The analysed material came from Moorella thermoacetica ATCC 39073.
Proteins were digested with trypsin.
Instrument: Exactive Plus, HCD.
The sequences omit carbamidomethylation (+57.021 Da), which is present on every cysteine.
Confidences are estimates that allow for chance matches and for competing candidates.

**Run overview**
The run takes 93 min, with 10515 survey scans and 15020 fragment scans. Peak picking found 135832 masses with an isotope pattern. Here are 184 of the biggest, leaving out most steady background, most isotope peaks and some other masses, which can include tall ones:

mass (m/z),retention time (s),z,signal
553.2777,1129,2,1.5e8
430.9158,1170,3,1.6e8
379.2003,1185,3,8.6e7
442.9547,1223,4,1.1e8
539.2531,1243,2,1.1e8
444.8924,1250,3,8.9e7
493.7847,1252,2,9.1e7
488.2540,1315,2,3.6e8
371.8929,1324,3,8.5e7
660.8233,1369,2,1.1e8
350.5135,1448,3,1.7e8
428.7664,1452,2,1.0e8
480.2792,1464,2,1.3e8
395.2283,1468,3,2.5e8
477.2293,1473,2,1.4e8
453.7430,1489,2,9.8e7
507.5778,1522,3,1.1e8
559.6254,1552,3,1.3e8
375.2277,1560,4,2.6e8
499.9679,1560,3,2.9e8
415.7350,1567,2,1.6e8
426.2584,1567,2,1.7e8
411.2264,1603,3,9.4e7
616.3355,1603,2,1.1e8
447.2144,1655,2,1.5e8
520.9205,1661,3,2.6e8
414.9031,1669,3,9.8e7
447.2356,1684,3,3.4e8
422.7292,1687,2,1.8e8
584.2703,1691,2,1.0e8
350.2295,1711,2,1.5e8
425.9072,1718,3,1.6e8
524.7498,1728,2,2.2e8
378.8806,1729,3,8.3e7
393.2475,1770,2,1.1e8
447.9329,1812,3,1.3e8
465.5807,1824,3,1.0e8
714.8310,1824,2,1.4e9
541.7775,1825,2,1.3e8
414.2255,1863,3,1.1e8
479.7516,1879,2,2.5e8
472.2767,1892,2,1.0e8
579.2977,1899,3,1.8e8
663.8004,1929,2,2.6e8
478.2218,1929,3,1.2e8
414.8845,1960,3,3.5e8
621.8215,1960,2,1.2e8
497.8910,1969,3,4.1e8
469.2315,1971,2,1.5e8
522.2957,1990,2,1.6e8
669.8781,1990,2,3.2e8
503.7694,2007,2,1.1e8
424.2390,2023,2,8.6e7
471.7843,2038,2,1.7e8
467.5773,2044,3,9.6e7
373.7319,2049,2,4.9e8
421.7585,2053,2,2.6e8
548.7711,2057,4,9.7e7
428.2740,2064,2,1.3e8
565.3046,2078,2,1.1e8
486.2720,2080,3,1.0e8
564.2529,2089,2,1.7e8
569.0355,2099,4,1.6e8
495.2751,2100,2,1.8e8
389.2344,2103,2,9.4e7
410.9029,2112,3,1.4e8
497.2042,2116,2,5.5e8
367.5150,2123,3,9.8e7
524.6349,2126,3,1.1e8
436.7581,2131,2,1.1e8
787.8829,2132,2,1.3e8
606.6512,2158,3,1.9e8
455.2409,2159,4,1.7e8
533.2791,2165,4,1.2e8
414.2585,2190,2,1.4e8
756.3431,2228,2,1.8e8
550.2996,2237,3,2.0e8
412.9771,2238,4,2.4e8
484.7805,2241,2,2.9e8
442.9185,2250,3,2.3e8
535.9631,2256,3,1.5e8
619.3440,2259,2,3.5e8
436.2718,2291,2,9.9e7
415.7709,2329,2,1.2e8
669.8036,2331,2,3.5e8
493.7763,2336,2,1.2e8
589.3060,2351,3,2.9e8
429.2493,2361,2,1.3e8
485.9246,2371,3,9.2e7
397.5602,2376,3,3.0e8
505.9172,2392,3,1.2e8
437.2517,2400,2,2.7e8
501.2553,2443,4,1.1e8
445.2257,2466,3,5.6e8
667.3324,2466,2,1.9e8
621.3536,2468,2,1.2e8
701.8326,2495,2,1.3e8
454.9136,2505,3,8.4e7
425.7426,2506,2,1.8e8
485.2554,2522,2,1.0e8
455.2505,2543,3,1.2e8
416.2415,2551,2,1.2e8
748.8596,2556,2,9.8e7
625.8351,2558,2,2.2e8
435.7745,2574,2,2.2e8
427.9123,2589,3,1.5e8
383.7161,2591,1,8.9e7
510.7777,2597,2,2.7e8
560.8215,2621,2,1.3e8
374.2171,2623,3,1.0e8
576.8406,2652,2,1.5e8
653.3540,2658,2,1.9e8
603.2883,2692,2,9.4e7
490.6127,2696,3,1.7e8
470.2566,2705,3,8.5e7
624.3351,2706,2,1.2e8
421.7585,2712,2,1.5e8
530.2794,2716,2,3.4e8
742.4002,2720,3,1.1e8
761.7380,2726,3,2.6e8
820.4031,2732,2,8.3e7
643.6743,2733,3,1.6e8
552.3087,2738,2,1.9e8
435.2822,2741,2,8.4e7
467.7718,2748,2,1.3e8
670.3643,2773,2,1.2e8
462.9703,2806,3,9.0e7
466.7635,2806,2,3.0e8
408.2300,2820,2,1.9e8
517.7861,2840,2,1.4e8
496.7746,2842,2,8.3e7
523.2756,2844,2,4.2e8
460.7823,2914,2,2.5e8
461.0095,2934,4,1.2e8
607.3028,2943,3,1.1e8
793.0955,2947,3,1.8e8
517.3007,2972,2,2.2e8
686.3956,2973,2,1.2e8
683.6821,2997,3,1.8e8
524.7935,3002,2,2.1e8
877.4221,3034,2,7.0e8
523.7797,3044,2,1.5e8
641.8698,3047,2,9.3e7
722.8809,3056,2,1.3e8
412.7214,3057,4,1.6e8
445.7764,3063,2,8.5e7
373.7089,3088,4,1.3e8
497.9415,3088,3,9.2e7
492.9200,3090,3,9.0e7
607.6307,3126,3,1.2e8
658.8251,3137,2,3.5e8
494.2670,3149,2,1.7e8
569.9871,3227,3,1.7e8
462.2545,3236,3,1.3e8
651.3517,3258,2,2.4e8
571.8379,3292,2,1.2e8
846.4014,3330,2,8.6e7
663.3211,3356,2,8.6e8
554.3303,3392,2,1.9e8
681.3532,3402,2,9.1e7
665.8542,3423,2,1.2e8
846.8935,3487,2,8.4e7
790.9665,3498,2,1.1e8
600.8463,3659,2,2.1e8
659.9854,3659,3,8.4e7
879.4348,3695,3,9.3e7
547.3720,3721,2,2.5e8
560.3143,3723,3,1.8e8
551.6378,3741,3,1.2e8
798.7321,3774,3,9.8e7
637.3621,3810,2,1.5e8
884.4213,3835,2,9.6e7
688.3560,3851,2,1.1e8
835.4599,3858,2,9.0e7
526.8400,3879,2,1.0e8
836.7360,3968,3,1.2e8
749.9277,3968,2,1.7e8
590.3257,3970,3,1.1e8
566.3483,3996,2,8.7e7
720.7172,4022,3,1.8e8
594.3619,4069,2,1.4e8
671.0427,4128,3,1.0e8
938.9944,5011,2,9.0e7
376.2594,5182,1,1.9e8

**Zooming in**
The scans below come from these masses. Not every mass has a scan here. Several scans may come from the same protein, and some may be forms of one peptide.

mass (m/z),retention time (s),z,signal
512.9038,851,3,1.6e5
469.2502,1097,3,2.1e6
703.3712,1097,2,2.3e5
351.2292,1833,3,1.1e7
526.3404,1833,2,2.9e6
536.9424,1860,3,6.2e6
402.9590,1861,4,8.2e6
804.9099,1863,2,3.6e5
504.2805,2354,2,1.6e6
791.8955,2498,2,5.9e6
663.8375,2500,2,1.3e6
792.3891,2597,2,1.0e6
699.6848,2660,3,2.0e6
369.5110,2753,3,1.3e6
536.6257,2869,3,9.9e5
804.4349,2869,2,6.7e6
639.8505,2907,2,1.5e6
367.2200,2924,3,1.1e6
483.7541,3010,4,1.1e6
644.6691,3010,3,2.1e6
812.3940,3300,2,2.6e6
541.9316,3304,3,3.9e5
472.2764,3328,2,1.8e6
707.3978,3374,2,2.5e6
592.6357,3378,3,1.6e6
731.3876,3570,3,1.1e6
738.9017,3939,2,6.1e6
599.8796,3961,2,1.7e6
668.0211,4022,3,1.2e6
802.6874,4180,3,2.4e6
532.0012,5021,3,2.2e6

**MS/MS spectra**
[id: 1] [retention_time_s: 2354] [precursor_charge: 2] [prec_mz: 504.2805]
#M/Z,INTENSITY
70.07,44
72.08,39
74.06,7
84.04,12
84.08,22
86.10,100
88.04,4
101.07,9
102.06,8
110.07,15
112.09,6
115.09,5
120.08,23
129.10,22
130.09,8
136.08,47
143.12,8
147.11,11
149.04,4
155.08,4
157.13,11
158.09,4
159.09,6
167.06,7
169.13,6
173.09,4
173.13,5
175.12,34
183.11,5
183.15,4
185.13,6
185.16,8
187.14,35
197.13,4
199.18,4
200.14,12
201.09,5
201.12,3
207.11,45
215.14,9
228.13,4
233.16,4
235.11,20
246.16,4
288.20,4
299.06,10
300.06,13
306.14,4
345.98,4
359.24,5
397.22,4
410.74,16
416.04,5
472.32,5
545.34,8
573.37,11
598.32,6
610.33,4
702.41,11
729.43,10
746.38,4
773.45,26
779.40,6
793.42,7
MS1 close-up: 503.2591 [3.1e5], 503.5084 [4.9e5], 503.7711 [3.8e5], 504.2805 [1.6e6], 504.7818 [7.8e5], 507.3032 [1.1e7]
Interpreted peaks:
  74.06 imm(T)
  84.04 imm(E-H2O)
  86.10 imm(L/I)
  102.06 imm(E)
  112.09 imm(R-NH3)
  136.08 imm(Y)
  158.09 y1-NH3
  175.12 y1
  207.11 a2
  235.11 b2
  246.16 y2
  306.14 b3
  359.24 y3
  472.32 y4
  573.37 y5
  702.41 y6
  773.45 y7
ID: AYAETILAR [99%]
From: Diaminopimelate decarboxylase (lysA, Q2RIR2)

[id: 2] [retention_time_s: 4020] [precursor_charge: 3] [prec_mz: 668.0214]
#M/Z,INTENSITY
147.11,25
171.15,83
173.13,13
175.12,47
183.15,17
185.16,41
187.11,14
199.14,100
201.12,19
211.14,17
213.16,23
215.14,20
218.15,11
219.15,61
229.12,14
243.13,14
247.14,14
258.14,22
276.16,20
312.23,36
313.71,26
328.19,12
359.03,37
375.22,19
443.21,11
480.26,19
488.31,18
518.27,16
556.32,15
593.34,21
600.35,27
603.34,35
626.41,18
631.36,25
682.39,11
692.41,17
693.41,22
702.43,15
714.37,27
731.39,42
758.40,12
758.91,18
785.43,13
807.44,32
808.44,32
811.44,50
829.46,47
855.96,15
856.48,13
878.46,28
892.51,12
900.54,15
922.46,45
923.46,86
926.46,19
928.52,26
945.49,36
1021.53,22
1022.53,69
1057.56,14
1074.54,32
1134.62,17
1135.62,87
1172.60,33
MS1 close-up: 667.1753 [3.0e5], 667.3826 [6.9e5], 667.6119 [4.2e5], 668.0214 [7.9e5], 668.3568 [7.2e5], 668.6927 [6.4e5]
Interpreted peaks:
  147.11 y1
  219.15 a2
  247.14 b2
  258.14 y2-H2O
  276.16 y2
  328.19 int. DLV
  375.22 y3
  443.21 int. VEDV
  488.31 y4
  518.27 b4
  603.34 y5
  631.36 b5
  714.37 y6-NH3
  731.39 y6
  811.44 b7-H2O
  829.46 b7
  878.46 y15(2+)
  928.52 b8
  945.49 y8
  1057.56 b9
  1074.54 y9
  1172.60 b10
ID: FVDRLPTVEDVQDLVEK [99%]
From: Ribonucleoside-triphosphate reductase, anaerobic (Moth_1449, Q2RII0)

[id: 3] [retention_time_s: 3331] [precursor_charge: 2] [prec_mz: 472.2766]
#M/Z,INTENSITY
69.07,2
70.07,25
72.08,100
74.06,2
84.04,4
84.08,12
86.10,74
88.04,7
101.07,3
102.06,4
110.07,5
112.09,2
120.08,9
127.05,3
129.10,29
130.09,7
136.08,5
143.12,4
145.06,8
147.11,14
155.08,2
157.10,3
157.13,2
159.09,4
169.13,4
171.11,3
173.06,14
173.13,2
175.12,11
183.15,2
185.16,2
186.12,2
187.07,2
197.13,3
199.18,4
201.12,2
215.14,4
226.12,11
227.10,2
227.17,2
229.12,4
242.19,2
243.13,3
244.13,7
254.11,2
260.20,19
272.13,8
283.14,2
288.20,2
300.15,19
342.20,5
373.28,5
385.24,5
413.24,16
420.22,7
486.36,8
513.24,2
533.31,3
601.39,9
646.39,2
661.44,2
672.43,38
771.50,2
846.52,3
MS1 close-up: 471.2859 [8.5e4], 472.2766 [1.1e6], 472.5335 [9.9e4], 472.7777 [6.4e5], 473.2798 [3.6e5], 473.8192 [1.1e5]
Interpreted peaks:
  72.08 imm(V)
  84.08 imm(K-NH3)
  86.10 imm(L/I)
  88.04 a1
  129.10 y1-H2O
  130.09 y1-NH3
  143.12 int. VA-CO
  145.06 a2
  147.11 y1
  157.10 int. GV
  171.11 int. VA
  173.06 b2
  187.07 int. AD
  199.18 int. LI-CO
  201.12 int. DL-CO
  227.17 int. LI
  229.12 int. DL
  242.19 y2-H2O
  244.13 a3
  254.11 b3-H2O
  260.20 y2
  272.13 b3
  300.15 int. ADL
  342.20 int. DLI
  373.28 y3
  413.24 int. ADLI
  486.36 y4
  601.39 y5
  672.43 y6
  771.50 y7
ID: DGVADLIIK [99%]
From: Diaminopimelate decarboxylase (lysA, Q2RIR2)

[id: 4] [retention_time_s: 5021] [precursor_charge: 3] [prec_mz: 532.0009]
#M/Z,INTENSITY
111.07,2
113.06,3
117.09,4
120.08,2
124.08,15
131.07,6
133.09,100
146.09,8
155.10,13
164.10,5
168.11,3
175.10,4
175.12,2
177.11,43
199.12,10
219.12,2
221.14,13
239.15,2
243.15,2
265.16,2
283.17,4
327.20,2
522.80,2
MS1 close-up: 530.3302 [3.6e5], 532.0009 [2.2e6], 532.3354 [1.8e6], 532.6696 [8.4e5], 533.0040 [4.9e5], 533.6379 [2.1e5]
Interpreted peaks: none
ID: no peptide assigned

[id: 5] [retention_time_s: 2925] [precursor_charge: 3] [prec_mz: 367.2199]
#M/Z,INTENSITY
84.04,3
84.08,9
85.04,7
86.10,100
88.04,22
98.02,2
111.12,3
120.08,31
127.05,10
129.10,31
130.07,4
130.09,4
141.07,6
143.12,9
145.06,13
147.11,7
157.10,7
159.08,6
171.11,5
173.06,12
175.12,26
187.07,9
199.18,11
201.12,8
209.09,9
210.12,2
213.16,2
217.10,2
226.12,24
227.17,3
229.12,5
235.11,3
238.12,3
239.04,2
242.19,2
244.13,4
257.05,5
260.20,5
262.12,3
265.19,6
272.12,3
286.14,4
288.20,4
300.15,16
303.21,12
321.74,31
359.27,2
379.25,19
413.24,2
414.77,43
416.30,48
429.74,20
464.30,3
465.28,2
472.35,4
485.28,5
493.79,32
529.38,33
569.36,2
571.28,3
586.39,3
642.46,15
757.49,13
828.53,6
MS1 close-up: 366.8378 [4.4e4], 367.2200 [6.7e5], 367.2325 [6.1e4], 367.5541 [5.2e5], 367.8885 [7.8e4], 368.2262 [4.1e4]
Relative to scan 3, the neutral mass is about 156.10 Da heavier. Recurring here: scan 3's b2 and b3. Moved by the same mass: that scan's y1 to 303.21 (y2 here), y2 to 416.30 (y3 here), y3 to 529.38 (y4 here), y4 to 642.46 (y5 here), y5 to 757.49 (y6 here).
Interpreted peaks:
  84.08 imm(K-NH3)
  86.10 imm(L/I)
  88.04 a1
  129.10 int. GV-CO
  143.12 int. VA-CO
  145.06 a2
  157.10 int. GV
  159.08 int. AD-CO
  171.11 int. VA
  173.06 b2
  175.12 y1
  187.07 int. AD
  199.18 int. LI-CO
  201.12 int. DL-CO
  227.17 int. LI
  229.12 int. DL
  242.19 int. IK
  244.13 a3
  265.19 y4(2+)
  272.12 b3
  286.14 int. VAD
  300.15 int. ADL
  303.21 y2
  321.74 y5(2+)
  379.25 y6(2+)
  413.24 int. ADLI
  414.77 y7(2+)
  416.30 y3
  464.30 y8(2+)
  529.38 y4
  642.46 y5
  757.49 y6
  828.53 y7
ID: DGVADLIIKR [99%]
From: Diaminopimelate decarboxylase (lysA, Q2RIR2)

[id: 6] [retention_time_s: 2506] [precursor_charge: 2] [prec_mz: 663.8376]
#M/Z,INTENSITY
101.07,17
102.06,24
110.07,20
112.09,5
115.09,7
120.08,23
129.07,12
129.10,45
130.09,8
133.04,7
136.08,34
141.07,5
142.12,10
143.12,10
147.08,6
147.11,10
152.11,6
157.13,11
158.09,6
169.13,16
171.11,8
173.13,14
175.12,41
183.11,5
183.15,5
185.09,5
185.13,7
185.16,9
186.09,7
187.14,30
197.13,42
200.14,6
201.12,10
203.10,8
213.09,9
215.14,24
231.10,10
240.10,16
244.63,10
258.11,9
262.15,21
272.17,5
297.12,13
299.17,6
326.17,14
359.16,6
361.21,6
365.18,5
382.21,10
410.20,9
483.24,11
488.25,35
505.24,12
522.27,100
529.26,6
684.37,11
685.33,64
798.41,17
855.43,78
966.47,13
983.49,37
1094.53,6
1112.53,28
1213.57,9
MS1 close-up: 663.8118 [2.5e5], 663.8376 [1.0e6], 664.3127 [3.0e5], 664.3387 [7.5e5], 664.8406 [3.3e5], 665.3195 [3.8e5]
Interpreted peaks:
  101.07 imm(Q)
  102.06 imm(E)
  112.09 imm(R-NH3)
  136.08 imm(Y)
  143.12 int. GL-CO
  158.09 y1-NH3
  171.11 int. GL
  175.12 y1
  186.09 int. QG
  187.14 a2
  197.13 b2-H2O
  203.10 int. TE-CO
  213.09 int. TE-H2O
  215.14 b2
  231.10 int. TE
  240.10 int. EQ-H2O
  258.11 int. EQ
  262.15 y2
  299.17 int. QGL
  326.17 b3-H2O
  359.16 int. TEQ
  483.24 y8-H2O(2+)
  505.24 y4-NH3
  522.27 y4
  529.26 b5
  685.33 y5
  798.41 y6
  855.43 y7
  966.47 y8-NH3
  983.49 y8
  1094.53 y9-H2O
  1112.53 y9
  1213.57 y10
ID: LTEQGLYPYSR [99%]
From: Ribonucleoside-triphosphate reductase, anaerobic (Moth_1449, Q2RII0)

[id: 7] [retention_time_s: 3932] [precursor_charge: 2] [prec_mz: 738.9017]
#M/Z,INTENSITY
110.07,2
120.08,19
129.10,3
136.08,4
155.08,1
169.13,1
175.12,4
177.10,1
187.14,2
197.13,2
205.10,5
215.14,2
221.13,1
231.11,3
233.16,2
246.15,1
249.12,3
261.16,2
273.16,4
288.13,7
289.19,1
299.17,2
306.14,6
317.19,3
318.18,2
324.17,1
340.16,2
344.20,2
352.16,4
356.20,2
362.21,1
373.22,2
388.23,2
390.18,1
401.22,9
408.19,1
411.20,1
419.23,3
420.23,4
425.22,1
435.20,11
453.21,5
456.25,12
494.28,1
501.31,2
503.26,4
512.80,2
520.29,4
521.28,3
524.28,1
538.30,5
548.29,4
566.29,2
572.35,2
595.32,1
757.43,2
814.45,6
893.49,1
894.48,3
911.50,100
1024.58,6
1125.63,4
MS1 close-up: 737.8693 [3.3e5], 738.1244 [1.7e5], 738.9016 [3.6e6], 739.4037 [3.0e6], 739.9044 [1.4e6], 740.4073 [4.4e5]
Interpreted peaks:
  120.08 imm(F)
  155.08 int. PG
  175.12 y1
  177.10 a2
  187.14 int. TL-CO
  197.13 int. TL-H2O
  205.10 b2
  215.14 int. TL
  221.13 int. FT-CO
  231.11 int. FT-H2O
  246.15 y2
  249.12 int. FT
  288.13 int. GFT-H2O
  306.14 int. GFT
  324.17 a3
  340.16 int. PGGQ
  344.20 int. FTL-H2O
  352.16 b3
  362.21 int. FTL
  388.23 y4
  411.20 int. PGGQA
  419.23 int. GFTL
  425.22 a4
  435.20 b4-H2O
  453.21 b4
  456.25 y10(2+)
  501.31 y5
  512.80 y11(2+)
  524.28 int. PGGQAL
  538.30 a5
  548.29 b5-H2O
  566.29 b5
  572.35 y6
  757.43 y8
  814.45 y9
  894.48 y10-NH3
  911.50 y10
  1024.58 y11
  1125.63 y12
ID: FGFTLPGGQALAAAR [99%]
From: Diaminopimelate decarboxylase (lysA, Q2RIR2)

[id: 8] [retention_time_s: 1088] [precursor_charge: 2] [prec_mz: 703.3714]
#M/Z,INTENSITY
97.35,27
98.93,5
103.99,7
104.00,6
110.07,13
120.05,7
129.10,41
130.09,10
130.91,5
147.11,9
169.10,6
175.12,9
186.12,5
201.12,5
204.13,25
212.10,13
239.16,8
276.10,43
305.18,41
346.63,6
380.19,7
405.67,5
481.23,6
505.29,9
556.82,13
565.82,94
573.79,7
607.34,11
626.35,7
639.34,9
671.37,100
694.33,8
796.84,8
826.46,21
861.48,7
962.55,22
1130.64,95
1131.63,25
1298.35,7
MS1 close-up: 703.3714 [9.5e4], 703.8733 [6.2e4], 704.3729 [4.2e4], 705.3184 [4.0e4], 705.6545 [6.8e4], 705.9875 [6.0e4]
Interpreted peaks:
  129.10 y1-H2O
  130.09 y1-NH3
  147.11 y1
  169.10 int. PA
  186.12 y2-H2O
  201.12 int. VT
  204.13 y2
  212.10 b3-CH4SO
  276.10 b3
  305.18 y3
  380.19 b5-CH4SO
  505.29 y5
  556.82 y11-H2O(2+)
  565.82 y11(2+)
  607.34 y12-CH4SO(2+)
  626.35 int. PATEKV
  639.34 y12(2+)
  671.37 p-CH4SO(2+)
  962.55 y9
  1130.64 y11
ID: AGM[Oxidation]PATEKVTVTGK [99%]
From: Diaminopimelate decarboxylase (lysA, Q2RIR2)

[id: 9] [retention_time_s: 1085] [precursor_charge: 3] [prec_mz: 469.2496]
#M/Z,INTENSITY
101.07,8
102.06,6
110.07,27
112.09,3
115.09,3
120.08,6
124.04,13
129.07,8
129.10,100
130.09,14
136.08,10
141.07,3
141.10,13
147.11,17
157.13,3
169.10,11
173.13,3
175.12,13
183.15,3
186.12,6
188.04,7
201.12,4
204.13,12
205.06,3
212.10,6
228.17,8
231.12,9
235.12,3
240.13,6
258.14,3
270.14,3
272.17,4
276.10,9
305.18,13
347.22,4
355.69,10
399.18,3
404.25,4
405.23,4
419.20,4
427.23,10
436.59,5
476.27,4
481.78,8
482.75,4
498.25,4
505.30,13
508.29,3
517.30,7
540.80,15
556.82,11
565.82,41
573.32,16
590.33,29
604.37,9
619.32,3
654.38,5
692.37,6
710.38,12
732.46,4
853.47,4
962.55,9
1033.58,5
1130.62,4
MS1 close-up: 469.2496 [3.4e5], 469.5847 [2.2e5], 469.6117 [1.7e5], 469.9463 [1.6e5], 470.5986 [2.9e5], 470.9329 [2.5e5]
Same neutral mass as scan 8, in a different charge state and at about the same time. Recurring here: scan 8's b3, y1, y2, y3, y5, y9, y11 and y11(2+).
Interpreted peaks:
  101.07 a2
  102.06 imm(E)
  129.07 b2
  129.10 y1-H2O
  130.09 y1-NH3
  147.11 y1
  186.12 y2-H2O
  204.13 y2
  212.10 b3-CH4SO
  240.13 int. VTG-H2O
  258.14 int. VTG
  270.14 int. PAT
  276.10 b3
  305.18 y3
  399.18 int. PATE
  404.25 y4
  481.78 y9(2+)
  505.30 y5
  508.29 y10-H2O(2+)
  517.30 y10(2+)
  556.82 y11-H2O(2+)
  565.82 y11(2+)
  604.37 y6
  732.46 y7
  962.55 y9
  1033.58 y10
  1130.62 y11
ID: AGM[Oxidation]PATEKVTVTGK [99%]
From: Diaminopimelate decarboxylase (lysA, Q2RIR2)

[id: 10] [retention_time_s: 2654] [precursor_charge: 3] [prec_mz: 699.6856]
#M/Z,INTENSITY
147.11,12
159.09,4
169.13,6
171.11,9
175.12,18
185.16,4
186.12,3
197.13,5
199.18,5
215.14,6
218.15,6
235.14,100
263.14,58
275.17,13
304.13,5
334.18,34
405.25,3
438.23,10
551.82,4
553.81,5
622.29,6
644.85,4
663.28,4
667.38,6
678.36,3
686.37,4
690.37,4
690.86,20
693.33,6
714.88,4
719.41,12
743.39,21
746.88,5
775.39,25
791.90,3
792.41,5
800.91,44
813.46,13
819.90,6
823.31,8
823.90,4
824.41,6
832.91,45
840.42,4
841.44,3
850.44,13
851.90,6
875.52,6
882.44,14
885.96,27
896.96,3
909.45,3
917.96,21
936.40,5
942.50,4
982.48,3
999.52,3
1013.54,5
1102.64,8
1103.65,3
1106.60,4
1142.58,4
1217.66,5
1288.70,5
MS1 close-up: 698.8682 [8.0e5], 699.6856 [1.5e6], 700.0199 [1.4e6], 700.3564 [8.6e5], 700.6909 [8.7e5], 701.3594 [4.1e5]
Interpreted peaks:
  147.11 y1
  171.11 int. VA
  218.15 y2
  235.14 a2
  263.14 b2
  275.17 y3
  334.18 b3
  438.23 y4
  551.82 y10(2+)
  644.85 y12(2+)
  714.88 y14-CH4SO(2+)
  719.41 y7
  743.39 y15-CH4SO(2+)
  746.88 y14(2+)
  775.39 y15(2+)
  800.91 y16-CH4SO(2+)
  823.90 y16-H2O(2+)
  832.91 y16(2+)
  850.44 y17-CH4SO(2+)
  882.44 y17(2+)
  885.96 y18-CH4SO(2+)
  909.45 y18-NH3(2+)
  917.96 y18(2+)
  1102.64 y10
  1217.66 y11
  1288.70 y12
ID: YVAVDGGM[Oxidation]ADNIRPALYGAK [99%]
From: Diaminopimelate decarboxylase (lysA, Q2RIR2)

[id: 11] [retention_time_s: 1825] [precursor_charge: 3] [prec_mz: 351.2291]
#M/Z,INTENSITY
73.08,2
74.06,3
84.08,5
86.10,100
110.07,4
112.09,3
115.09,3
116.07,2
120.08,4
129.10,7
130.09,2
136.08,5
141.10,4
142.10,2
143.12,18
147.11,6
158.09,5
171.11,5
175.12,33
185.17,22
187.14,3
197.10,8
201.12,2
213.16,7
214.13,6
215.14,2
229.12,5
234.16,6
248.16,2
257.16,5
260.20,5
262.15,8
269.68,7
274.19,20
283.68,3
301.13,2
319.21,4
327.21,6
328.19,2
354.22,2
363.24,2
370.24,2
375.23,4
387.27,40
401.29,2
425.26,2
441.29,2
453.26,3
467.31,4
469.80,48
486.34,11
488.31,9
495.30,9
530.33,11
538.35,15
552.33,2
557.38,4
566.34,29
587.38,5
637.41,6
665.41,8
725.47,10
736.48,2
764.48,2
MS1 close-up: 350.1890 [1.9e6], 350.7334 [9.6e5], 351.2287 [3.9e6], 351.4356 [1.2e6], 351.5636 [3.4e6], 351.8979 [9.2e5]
Interpreted peaks:
  86.10 imm(L/I)
  112.09 imm(R-NH3)
  143.12 a2
  158.09 y1-NH3
  171.11 b2
  175.12 y1
  185.17 int. VL-CO
  213.16 int. VL
  214.13 int. GR
  248.16 b5(2+)
  257.16 y2-NH3
  274.19 y2
  283.68 b6(2+)
  327.21 b3
  363.24 y7(2+)
  370.24 y3-NH3
  387.27 y3
  441.29 y8(2+)
  467.31 a5
  469.80 y9(2+)
  486.34 y4
  495.30 b5
  538.35 a6
  557.38 y5
  566.34 b6
  637.41 a7
  665.41 b7
  725.47 y7
ID: LGRPAAVLVR [99%]
From: Diaminopimelate decarboxylase (lysA, Q2RIR2)

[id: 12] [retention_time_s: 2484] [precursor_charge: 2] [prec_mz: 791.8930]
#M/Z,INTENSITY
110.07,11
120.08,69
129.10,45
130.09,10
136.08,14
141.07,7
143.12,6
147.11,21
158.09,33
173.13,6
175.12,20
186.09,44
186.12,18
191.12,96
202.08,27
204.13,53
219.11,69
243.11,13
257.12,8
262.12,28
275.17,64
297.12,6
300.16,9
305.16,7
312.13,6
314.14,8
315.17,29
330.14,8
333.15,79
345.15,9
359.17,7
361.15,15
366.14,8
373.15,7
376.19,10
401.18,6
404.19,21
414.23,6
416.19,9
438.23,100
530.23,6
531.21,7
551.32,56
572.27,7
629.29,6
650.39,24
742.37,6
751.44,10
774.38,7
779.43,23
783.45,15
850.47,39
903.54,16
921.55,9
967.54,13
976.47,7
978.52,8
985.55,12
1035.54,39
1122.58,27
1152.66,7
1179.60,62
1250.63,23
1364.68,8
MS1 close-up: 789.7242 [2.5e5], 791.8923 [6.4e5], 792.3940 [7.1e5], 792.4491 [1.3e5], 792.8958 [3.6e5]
Interpreted peaks:
  120.08 imm(F)
  129.10 y1-H2O
  130.09 y1-NH3
  136.08 imm(Y)
  147.11 y1
  158.09 int. NA-CO
  186.09 int. NA
  186.12 y2-H2O
  191.12 a2
  202.08 int. GSG
  204.13 y2
  219.11 b2
  243.11 int. NAG
  257.12 int. GQA
  262.12 int. FN
  275.17 y3
  300.16 int. AEV
  305.16 a3
  330.14 int. NAGS
  333.15 b3
  376.19 a4
  404.19 b4
  438.23 y4
  531.21 b6-NH3
  551.32 y5
  650.39 y6
  779.43 y7
  850.47 y8
  978.52 y9
  1035.54 y10
  1122.58 y11
  1179.60 y12
  1250.63 y13
  1364.68 y14
ID: AFNAGSGQAEVIYAGK [99%]
From: Diaminopimelate decarboxylase (lysA, Q2RIR2)

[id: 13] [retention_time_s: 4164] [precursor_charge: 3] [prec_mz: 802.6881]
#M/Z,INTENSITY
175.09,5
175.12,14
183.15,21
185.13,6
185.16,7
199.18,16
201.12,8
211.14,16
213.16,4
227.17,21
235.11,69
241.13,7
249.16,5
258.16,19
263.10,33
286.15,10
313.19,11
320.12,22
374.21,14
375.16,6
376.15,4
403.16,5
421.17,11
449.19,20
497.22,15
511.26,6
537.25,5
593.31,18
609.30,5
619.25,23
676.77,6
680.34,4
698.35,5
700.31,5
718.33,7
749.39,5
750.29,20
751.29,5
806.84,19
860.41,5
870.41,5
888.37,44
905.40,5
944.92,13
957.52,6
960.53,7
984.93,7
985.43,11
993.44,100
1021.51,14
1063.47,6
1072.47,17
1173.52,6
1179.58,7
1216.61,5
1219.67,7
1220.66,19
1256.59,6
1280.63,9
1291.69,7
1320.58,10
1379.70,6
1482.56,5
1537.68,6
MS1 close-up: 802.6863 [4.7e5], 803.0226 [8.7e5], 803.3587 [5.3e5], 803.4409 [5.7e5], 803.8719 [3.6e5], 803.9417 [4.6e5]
Interpreted peaks:
  175.12 y1
  183.15 int. PL-CO
  211.14 int. PL
  235.11 a2
  263.10 b2
  320.12 b3
  374.21 int. PLY
  403.16 b4-H2O
  421.17 b4
  449.19 y3
  497.22 y7(2+)
  619.25 y9(2+)
  676.77 y10(2+)
  749.39 int. PLYIFD
  750.29 y11(2+)
  806.84 y12(2+)
  888.37 y13(2+)
  944.92 y14(2+)
  984.93 y15-NH3(2+)
  985.43 y15-NH3(2+) M+1
  1063.47 y17-H2O(2+)
  1072.47 y17(2+)
  1482.56 y11-NH3
ID: DFGTPLYIFDEDCIRDNCR [99%]
From: Diaminopimelate decarboxylase (lysA, Q2RIR2)

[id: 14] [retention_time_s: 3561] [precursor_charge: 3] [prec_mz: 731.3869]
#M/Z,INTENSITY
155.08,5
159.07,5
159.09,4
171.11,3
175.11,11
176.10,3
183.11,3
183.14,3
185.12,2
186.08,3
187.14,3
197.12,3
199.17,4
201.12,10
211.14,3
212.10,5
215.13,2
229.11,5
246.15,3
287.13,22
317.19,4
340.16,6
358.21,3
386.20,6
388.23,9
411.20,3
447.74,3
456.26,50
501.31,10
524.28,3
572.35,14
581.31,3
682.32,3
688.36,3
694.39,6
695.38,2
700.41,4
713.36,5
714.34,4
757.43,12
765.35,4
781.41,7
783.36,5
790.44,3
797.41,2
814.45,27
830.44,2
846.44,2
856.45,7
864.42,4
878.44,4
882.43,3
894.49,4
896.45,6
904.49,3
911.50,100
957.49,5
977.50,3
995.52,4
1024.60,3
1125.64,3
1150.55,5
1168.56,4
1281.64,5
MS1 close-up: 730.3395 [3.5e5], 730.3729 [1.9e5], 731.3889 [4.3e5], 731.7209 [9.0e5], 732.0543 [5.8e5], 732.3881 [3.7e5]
Compared with scan 7, this peptide measures about 715.35 Da heavier. The peaks in common include that scan's y5, y6, y8, y9, y10, y10(2+), y11 and y12. Shifted by that mass: that scan's b4 to 1168.56 (b11 here), b5 to 1281.64 (b12 here).
Interpreted peaks:
  340.16 int. PGGQ
  358.21 a4
  386.20 b4
  388.23 y4
  411.20 int. PGGQA
  447.74 y10-NH3(2+)
  456.26 y10(2+)
  501.31 y5
  524.28 int. PGGQAL
  572.35 y6
  700.41 y7
  757.43 y8
  814.45 y9
  911.50 y10
  1024.60 y11
  1125.64 y12
  1150.55 b11-H2O
  1168.56 b11
  1281.64 b12
ID: TGQVDSKFGFTLPGGQALAAAR [90%]
From: Diaminopimelate decarboxylase (lysA, Q2RIR2)

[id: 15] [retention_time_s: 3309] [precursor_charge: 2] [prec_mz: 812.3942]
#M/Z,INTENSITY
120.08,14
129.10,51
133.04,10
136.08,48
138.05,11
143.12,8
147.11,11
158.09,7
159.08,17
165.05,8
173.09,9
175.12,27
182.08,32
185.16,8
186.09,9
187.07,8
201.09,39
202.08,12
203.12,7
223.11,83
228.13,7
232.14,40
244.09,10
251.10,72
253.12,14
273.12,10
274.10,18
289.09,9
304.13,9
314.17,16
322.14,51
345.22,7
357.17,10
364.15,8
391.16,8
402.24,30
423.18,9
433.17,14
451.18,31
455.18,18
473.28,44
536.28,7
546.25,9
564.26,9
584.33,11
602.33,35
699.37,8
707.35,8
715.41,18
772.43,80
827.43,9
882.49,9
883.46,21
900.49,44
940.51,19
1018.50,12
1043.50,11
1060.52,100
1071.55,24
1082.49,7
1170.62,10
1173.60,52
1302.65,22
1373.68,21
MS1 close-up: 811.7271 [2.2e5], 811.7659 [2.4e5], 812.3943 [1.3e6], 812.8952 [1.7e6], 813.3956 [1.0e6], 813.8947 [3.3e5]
Interpreted peaks:
  133.04 imm(C(cam))
  136.08 imm(Y)
  158.09 y1-NH3
  173.09 int. AE-CO
  175.12 y1
  186.09 int. QG
  201.09 int. AE
  223.11 a2
  228.13 int. GIG
  232.14 y2
  251.10 b2
  289.09 int. CQ
  304.13 b3-H2O
  314.17 int. AEL
  322.14 b3
  345.22 y3
  364.15 int. YAE
  402.24 y4
  423.18 a4
  433.17 b4-H2O
  451.18 b4
  473.28 y5
  546.25 b5-H2O
  564.26 b5
  602.33 y6
  715.41 y7
  772.43 y8
  883.46 y9-NH3
  900.49 y9
  1043.50 y10-NH3
  1060.52 y10
  1173.60 y11
  1302.65 y12
  1373.68 y13
ID: SYAELCQGLEAGIGR [99%]
From: Diaminopimelate decarboxylase (lysA, Q2RIR2)

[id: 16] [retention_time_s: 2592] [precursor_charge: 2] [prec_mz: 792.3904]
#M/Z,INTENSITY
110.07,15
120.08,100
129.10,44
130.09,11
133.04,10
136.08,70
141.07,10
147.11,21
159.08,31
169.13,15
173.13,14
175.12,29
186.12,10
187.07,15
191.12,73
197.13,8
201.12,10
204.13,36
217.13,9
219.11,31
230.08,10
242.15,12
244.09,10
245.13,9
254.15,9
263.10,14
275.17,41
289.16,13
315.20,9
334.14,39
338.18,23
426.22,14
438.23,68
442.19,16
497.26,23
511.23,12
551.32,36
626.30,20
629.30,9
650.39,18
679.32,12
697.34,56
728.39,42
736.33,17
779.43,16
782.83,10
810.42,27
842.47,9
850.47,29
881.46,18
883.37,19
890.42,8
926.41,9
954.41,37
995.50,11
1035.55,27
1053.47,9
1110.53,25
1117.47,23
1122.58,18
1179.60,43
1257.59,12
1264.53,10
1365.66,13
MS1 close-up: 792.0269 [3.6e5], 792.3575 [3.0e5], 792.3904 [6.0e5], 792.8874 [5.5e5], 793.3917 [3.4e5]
Relative to scan 12, the neutral mass is about 0.99 Da heavier. Shared peaks include scan 12's y4, y5, y6, y7, y8, y10, y11 and y12. Moved by the same mass: scan 12's b3 to 334.14, y14 to 1365.66.
Interpreted peaks:
  120.08 imm(F)
  129.10 y1-H2O
  130.09 y1-NH3
  136.08 imm(Y)
  147.11 y1
  159.08 int. N[Deamidated]A-CO
  186.12 y2-H2O
  187.07 int. N[Deamidated]A
  191.12 a2
  204.13 y2
  219.11 b2
  244.09 int. N[Deamidated]AG
  263.10 int. FN[Deamidated]
  275.17 y3
  334.14 b3
  438.23 y4
  551.32 y5
  650.39 y6
  779.43 y7
  850.47 y8
  1035.55 y10
  1122.58 y11
  1179.60 y12
  1365.66 y14
ID: AFN[Deamidated]AGSGQAEVIYAGK [99%]
From: Diaminopimelate decarboxylase (lysA, Q2RIR2)

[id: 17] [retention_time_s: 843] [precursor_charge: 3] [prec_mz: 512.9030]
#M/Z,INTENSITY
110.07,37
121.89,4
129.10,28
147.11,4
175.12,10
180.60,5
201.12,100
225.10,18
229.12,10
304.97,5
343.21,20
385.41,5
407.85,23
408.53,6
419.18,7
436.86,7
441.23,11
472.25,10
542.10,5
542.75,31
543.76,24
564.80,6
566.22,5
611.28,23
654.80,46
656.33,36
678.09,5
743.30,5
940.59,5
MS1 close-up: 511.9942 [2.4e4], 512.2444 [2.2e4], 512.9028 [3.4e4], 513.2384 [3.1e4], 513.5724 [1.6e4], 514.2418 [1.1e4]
Interpreted peaks: none
ID: none found

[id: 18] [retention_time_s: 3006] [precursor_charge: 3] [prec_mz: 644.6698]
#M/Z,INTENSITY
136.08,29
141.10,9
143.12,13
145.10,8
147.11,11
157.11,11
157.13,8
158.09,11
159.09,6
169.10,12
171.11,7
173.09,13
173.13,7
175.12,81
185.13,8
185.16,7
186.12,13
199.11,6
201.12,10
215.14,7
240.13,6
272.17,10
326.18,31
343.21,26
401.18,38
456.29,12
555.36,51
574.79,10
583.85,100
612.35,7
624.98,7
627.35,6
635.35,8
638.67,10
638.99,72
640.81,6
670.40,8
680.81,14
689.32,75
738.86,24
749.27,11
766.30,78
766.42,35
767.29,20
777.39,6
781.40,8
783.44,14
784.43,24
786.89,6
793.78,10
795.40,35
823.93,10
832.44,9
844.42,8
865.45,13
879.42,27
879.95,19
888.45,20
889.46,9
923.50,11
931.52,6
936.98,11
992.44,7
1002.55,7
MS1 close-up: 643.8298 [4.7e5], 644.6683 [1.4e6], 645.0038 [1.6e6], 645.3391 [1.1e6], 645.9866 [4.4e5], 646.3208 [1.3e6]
Interpreted peaks:
  136.08 imm(Y)
  141.10 int. PA-CO
  157.11 y1-H2O
  158.09 y1-NH3
  169.10 int. PA
  175.12 y1
  326.18 y3-NH3
  343.21 y3
  401.18 b3
  456.29 y4
  555.36 y5
  574.79 b9(2+)
  583.85 y10(2+)
  638.67 p-H2O(3+)
  638.99 p-NH3(3+)
  680.81 b11-NH3(2+)
  689.32 b11(2+)
  738.86 b12(2+)
  749.27 b6-NH3
  766.30 b6
  766.42 y13(2+)
  784.43 y7
  786.89 b13-NH3(2+)
  795.40 b13(2+)
  823.93 y14(2+)
  888.45 y15(2+)
  923.50 y8-NH3
ID: REDYSDLIRNDVIPAR [99%]
From: Diaminopimelate decarboxylase (lysA, Q2RIR2)

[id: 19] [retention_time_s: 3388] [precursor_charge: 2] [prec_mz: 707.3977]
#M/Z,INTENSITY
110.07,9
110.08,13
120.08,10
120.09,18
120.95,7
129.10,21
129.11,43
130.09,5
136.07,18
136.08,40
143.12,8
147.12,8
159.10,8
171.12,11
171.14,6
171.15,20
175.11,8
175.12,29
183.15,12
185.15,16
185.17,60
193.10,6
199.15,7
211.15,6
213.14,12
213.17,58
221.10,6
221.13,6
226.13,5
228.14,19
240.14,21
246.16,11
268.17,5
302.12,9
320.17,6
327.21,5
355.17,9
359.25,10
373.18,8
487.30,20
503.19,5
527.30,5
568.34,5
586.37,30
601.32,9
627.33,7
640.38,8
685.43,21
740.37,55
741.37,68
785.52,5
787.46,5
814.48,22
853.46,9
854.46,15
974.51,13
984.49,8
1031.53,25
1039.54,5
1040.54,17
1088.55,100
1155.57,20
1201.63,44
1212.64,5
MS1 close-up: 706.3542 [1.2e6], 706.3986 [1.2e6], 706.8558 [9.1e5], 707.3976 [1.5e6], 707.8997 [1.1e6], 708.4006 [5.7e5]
Interpreted peaks:
  487.30 y4
  586.37 y5
  601.32 y11(2+)
  685.43 y6
  814.48 y7
  974.51 y8
  1031.53 y9
  1088.55 y10
  1201.63 y11
ID: LVIGGCEVVQLAR [99%]
From: Diaminopimelate decarboxylase (lysA, Q2RIR2)

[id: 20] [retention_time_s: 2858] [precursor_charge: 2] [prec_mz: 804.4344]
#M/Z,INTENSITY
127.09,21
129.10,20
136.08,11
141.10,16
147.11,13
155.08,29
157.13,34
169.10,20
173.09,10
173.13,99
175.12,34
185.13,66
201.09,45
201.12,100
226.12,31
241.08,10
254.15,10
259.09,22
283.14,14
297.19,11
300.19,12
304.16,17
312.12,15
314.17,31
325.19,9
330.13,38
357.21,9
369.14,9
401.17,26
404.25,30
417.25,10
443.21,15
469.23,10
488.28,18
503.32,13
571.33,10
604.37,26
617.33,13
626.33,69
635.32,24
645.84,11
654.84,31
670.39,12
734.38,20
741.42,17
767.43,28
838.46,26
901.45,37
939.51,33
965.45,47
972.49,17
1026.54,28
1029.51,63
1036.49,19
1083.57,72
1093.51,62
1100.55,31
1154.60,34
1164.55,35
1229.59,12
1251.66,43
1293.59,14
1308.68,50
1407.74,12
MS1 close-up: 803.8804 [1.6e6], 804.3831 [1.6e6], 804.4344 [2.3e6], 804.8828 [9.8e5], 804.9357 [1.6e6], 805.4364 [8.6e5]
Interpreted peaks:
  127.09 int. GP-CO
  129.10 y1-H2O
  136.08 imm(Y)
  141.10 int. PA-CO
  147.11 y1
  155.08 int. GP
  169.10 int. PA
  173.09 int. TA
  173.13 a2
  201.12 b2
  226.12 int. GPA
  254.15 int. VGP
  283.14 int. GPAG
  300.19 b3
  325.19 int. VGPA
  357.21 b4
  404.25 y4
  503.32 y5
  604.37 y6
  617.33 y13-H2O(2+)
  626.33 y13(2+)
  645.84 y14-H2O(2+)
  654.84 y14(2+)
  767.43 y7
  838.46 y8
  939.51 y9
  1026.54 y10
  1083.57 y11
  1154.60 y12
  1251.66 y13
  1308.68 y14
  1407.74 y15
ID: SIVGPAGSTAYTVGSIK [99%]
From: Diaminopimelate decarboxylase (lysA, Q2RIR2)
Likely co-fragmented peptide: IAEEAGACAVM[Oxidation]ALER, 2+, precursor 803.88. Ions: y1 175.12, b2 185.13, y2 304.16, b3 314.17, y3 417.25, b4 443.21, y4 488.28, y5 635.32, y6 734.38, y8 965.45, y9 1036.49, y10 1093.51, y11 1164.55, y12 1293.59

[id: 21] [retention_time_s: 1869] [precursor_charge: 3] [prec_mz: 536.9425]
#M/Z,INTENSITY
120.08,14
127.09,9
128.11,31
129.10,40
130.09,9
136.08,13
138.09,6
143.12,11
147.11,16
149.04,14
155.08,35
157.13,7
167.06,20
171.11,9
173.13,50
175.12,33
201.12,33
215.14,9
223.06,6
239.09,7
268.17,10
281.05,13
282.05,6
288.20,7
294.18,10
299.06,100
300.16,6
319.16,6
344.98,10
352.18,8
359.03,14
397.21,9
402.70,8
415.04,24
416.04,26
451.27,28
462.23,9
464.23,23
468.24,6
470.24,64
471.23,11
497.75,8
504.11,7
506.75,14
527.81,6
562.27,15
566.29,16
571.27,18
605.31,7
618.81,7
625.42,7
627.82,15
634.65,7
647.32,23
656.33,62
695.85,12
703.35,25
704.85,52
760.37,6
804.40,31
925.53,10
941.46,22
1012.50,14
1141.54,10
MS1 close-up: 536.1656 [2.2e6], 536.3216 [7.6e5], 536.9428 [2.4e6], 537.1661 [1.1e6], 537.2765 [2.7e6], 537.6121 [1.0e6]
Interpreted peaks:
  127.09 int. PG-CO
  136.08 imm(Y)
  143.12 int. GI-CO
  155.08 int. PG
  171.11 int. GI
  173.13 a2
  175.12 y1
  201.12 b2
  268.17 int. PGI
  288.20 y2
  300.16 int. GIE
  352.18 y5(2+)
  397.21 int. PGIE
  402.70 y6(2+)
  451.27 y3
  462.23 y7-H2O(2+)
  468.24 int. PGIEA
  470.24 y12(3+)
  471.23 y7(2+)
  497.75 y8-H2O(2+)
  506.75 y8(2+)
  562.27 y9-H2O(2+)
  566.29 y4
  571.27 y9(2+)
  605.31 int. PGIEAH
  618.81 y10-H2O(2+)
  627.82 y10(2+)
  647.32 y11-H2O(2+)
  656.33 y11(2+)
  695.85 y12-H2O(2+)
  703.35 y5
  704.85 y12(2+)
  804.40 y6
  941.46 y7
  1012.50 y8
  1141.54 y9
ID: VTPGIEAHTHDYIR [99%]
From: Diaminopimelate decarboxylase (lysA, Q2RIR2)

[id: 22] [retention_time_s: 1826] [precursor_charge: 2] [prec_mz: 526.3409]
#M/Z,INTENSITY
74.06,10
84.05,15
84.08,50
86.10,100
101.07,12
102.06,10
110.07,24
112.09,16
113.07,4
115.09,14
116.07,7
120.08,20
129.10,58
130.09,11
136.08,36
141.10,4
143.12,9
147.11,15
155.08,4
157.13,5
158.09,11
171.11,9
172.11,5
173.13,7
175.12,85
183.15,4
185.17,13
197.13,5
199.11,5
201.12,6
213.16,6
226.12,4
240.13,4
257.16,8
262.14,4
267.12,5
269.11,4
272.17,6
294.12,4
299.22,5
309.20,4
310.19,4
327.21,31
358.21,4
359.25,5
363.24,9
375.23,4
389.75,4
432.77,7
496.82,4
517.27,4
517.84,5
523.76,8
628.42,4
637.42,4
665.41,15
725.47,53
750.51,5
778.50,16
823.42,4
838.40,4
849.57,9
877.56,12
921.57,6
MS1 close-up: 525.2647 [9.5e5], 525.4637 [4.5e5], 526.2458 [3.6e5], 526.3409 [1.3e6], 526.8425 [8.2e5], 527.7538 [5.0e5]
Same neutral mass as scan 11, in a different charge state and at about the same time. Recurring here: scan 11's b2, b3, b7, y1, y7 and y7(2+).
Interpreted peaks:
  86.10 imm(L/I)
  112.09 imm(R-NH3)
  143.12 a2
  158.09 y1-NH3
  171.11 b2
  175.12 y1
  185.17 int. VL-CO
  213.16 int. VL
  240.13 int. PAA
  257.16 y2-NH3
  299.22 a3
  309.20 b3-H2O
  310.19 b3-NH3
  327.21 b3
  363.24 y7(2+)
  389.75 b8(2+)
  432.77 y8-NH3(2+)
  628.42 y6
  637.42 a7
  665.41 b7
  725.47 y7
  778.50 b8
  849.57 a9
  877.56 b9
  921.57 y9-NH3
ID: LGRPAAVLVR [99%]
From: Diaminopimelate decarboxylase (lysA, Q2RIR2)

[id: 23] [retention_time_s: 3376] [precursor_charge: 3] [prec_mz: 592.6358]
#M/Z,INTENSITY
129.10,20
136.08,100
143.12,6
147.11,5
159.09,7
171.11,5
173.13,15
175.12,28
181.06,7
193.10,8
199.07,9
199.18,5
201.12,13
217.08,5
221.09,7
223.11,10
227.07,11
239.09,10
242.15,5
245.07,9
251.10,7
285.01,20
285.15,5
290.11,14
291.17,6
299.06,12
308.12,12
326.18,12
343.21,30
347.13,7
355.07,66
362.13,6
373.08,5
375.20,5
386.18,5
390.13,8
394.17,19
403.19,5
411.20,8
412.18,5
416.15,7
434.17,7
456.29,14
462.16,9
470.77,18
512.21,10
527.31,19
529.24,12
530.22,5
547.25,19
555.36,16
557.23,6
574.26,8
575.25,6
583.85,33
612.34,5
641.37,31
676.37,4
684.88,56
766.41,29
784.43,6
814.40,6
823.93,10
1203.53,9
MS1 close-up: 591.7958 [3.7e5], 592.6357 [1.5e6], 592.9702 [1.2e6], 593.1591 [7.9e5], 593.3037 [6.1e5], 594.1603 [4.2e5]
Compared with scan 18, the neutral mass is about 156.10 Da lighter. The peaks in common include that scan's y1, y3, y4, y5, y7, y10(2+), y13(2+) and y14(2+). Shifted by that mass: scan 18's b3 to 245.07 (b2 here).
Interpreted peaks:
  136.08 imm(Y)
  175.12 y1
  217.08 a2
  223.11 int. YS-CO
  227.07 b2-H2O
  245.07 b2
  251.10 int. YS
  326.18 y3-NH3
  343.21 y3
  386.18 int. RND
  390.13 b3-H2O
  456.29 y4
  470.77 y8(2+)
  527.31 y9(2+)
  555.36 y5
  583.85 y10(2+)
  641.37 y11(2+)
  676.37 y12-NH3(2+)
  684.88 y12(2+)
  766.41 y13(2+)
  784.43 y7
  823.93 y14(2+)
  1203.53 b10-H2O
ID: EDYSDLIRNDVIPAR [99%]
From: Diaminopimelate decarboxylase (lysA, Q2RIR2)

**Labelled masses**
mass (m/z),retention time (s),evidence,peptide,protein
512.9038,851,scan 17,unlabelled,-
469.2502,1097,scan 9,AGM[Oxidation]PATEKVTVTGK,lysA
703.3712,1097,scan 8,AGM[Oxidation]PATEKVTVTGK,lysA
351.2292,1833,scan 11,LGRPAAVLVR,lysA
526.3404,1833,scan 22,LGRPAAVLVR,lysA
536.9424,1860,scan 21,VTPGIEAHTHDYIR,lysA
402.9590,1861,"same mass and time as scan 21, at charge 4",VTPGIEAHTHDYIR,lysA
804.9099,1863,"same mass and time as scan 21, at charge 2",VTPGIEAHTHDYIR,lysA
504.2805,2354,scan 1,AYAETILAR,lysA
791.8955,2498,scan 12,AFNAGSGQAEVIYAGK,lysA
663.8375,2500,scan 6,LTEQGLYPYSR,"Ribonucleoside-triphosphate reductase, anaerobic (Q2RII0)"
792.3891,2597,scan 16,AFN[Deamidated]AGSGQAEVIYAGK,lysA
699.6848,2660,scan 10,YVAVDGGM[Oxidation]ADNIRPALYGAK,lysA
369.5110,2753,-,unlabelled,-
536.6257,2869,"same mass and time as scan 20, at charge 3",SIVGPAGSTAYTVGSIK,lysA
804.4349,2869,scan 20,SIVGPAGSTAYTVGSIK,lysA
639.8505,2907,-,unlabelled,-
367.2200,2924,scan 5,DGVADLIIKR,lysA
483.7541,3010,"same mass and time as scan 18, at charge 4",REDYSDLIRNDVIPAR,lysA
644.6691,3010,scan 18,REDYSDLIRNDVIPAR,lysA
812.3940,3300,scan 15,SYAELCQGLEAGIGR,lysA
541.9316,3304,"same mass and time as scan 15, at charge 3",SYAELCQGLEAGIGR,lysA
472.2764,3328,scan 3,DGVADLIIK,lysA
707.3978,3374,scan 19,LVIGGCEVVQLAR,lysA
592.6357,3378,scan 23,EDYSDLIRNDVIPAR,lysA
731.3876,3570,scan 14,TGQVDSKFGFTLPGGQALAAAR,lysA
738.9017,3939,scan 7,FGFTLPGGQALAAAR,lysA
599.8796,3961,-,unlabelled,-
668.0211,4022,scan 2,FVDRLPTVEDVQDLVEK,"Ribonucleoside-triphosphate reductase, anaerobic (Q2RII0)"
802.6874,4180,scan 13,DFGTPLYIFDEDCIRDNCR,lysA
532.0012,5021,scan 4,unlabelled,-

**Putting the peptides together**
- Scans 1, 3, 5, 7, 8, 9, 10, 11, 12, 13, 14, 15, 16, 18, 19, 20, 21, 22 and 23: 16 peptides of Diaminopimelate decarboxylase (lysA, Q2RIR2). These scans cover residues 9-40, 45-60, 107-121, 150-185, 258-266, 288-304, 312-331, 340-353 and 395-429 of its 434 residues.
- Scans 2 and 6: 2 peptides of Ribonucleoside-triphosphate reductase, anaerobic (Moth_1449, Q2RII0). These scans cover residues 55-71 and 453-463 of its 705 residues.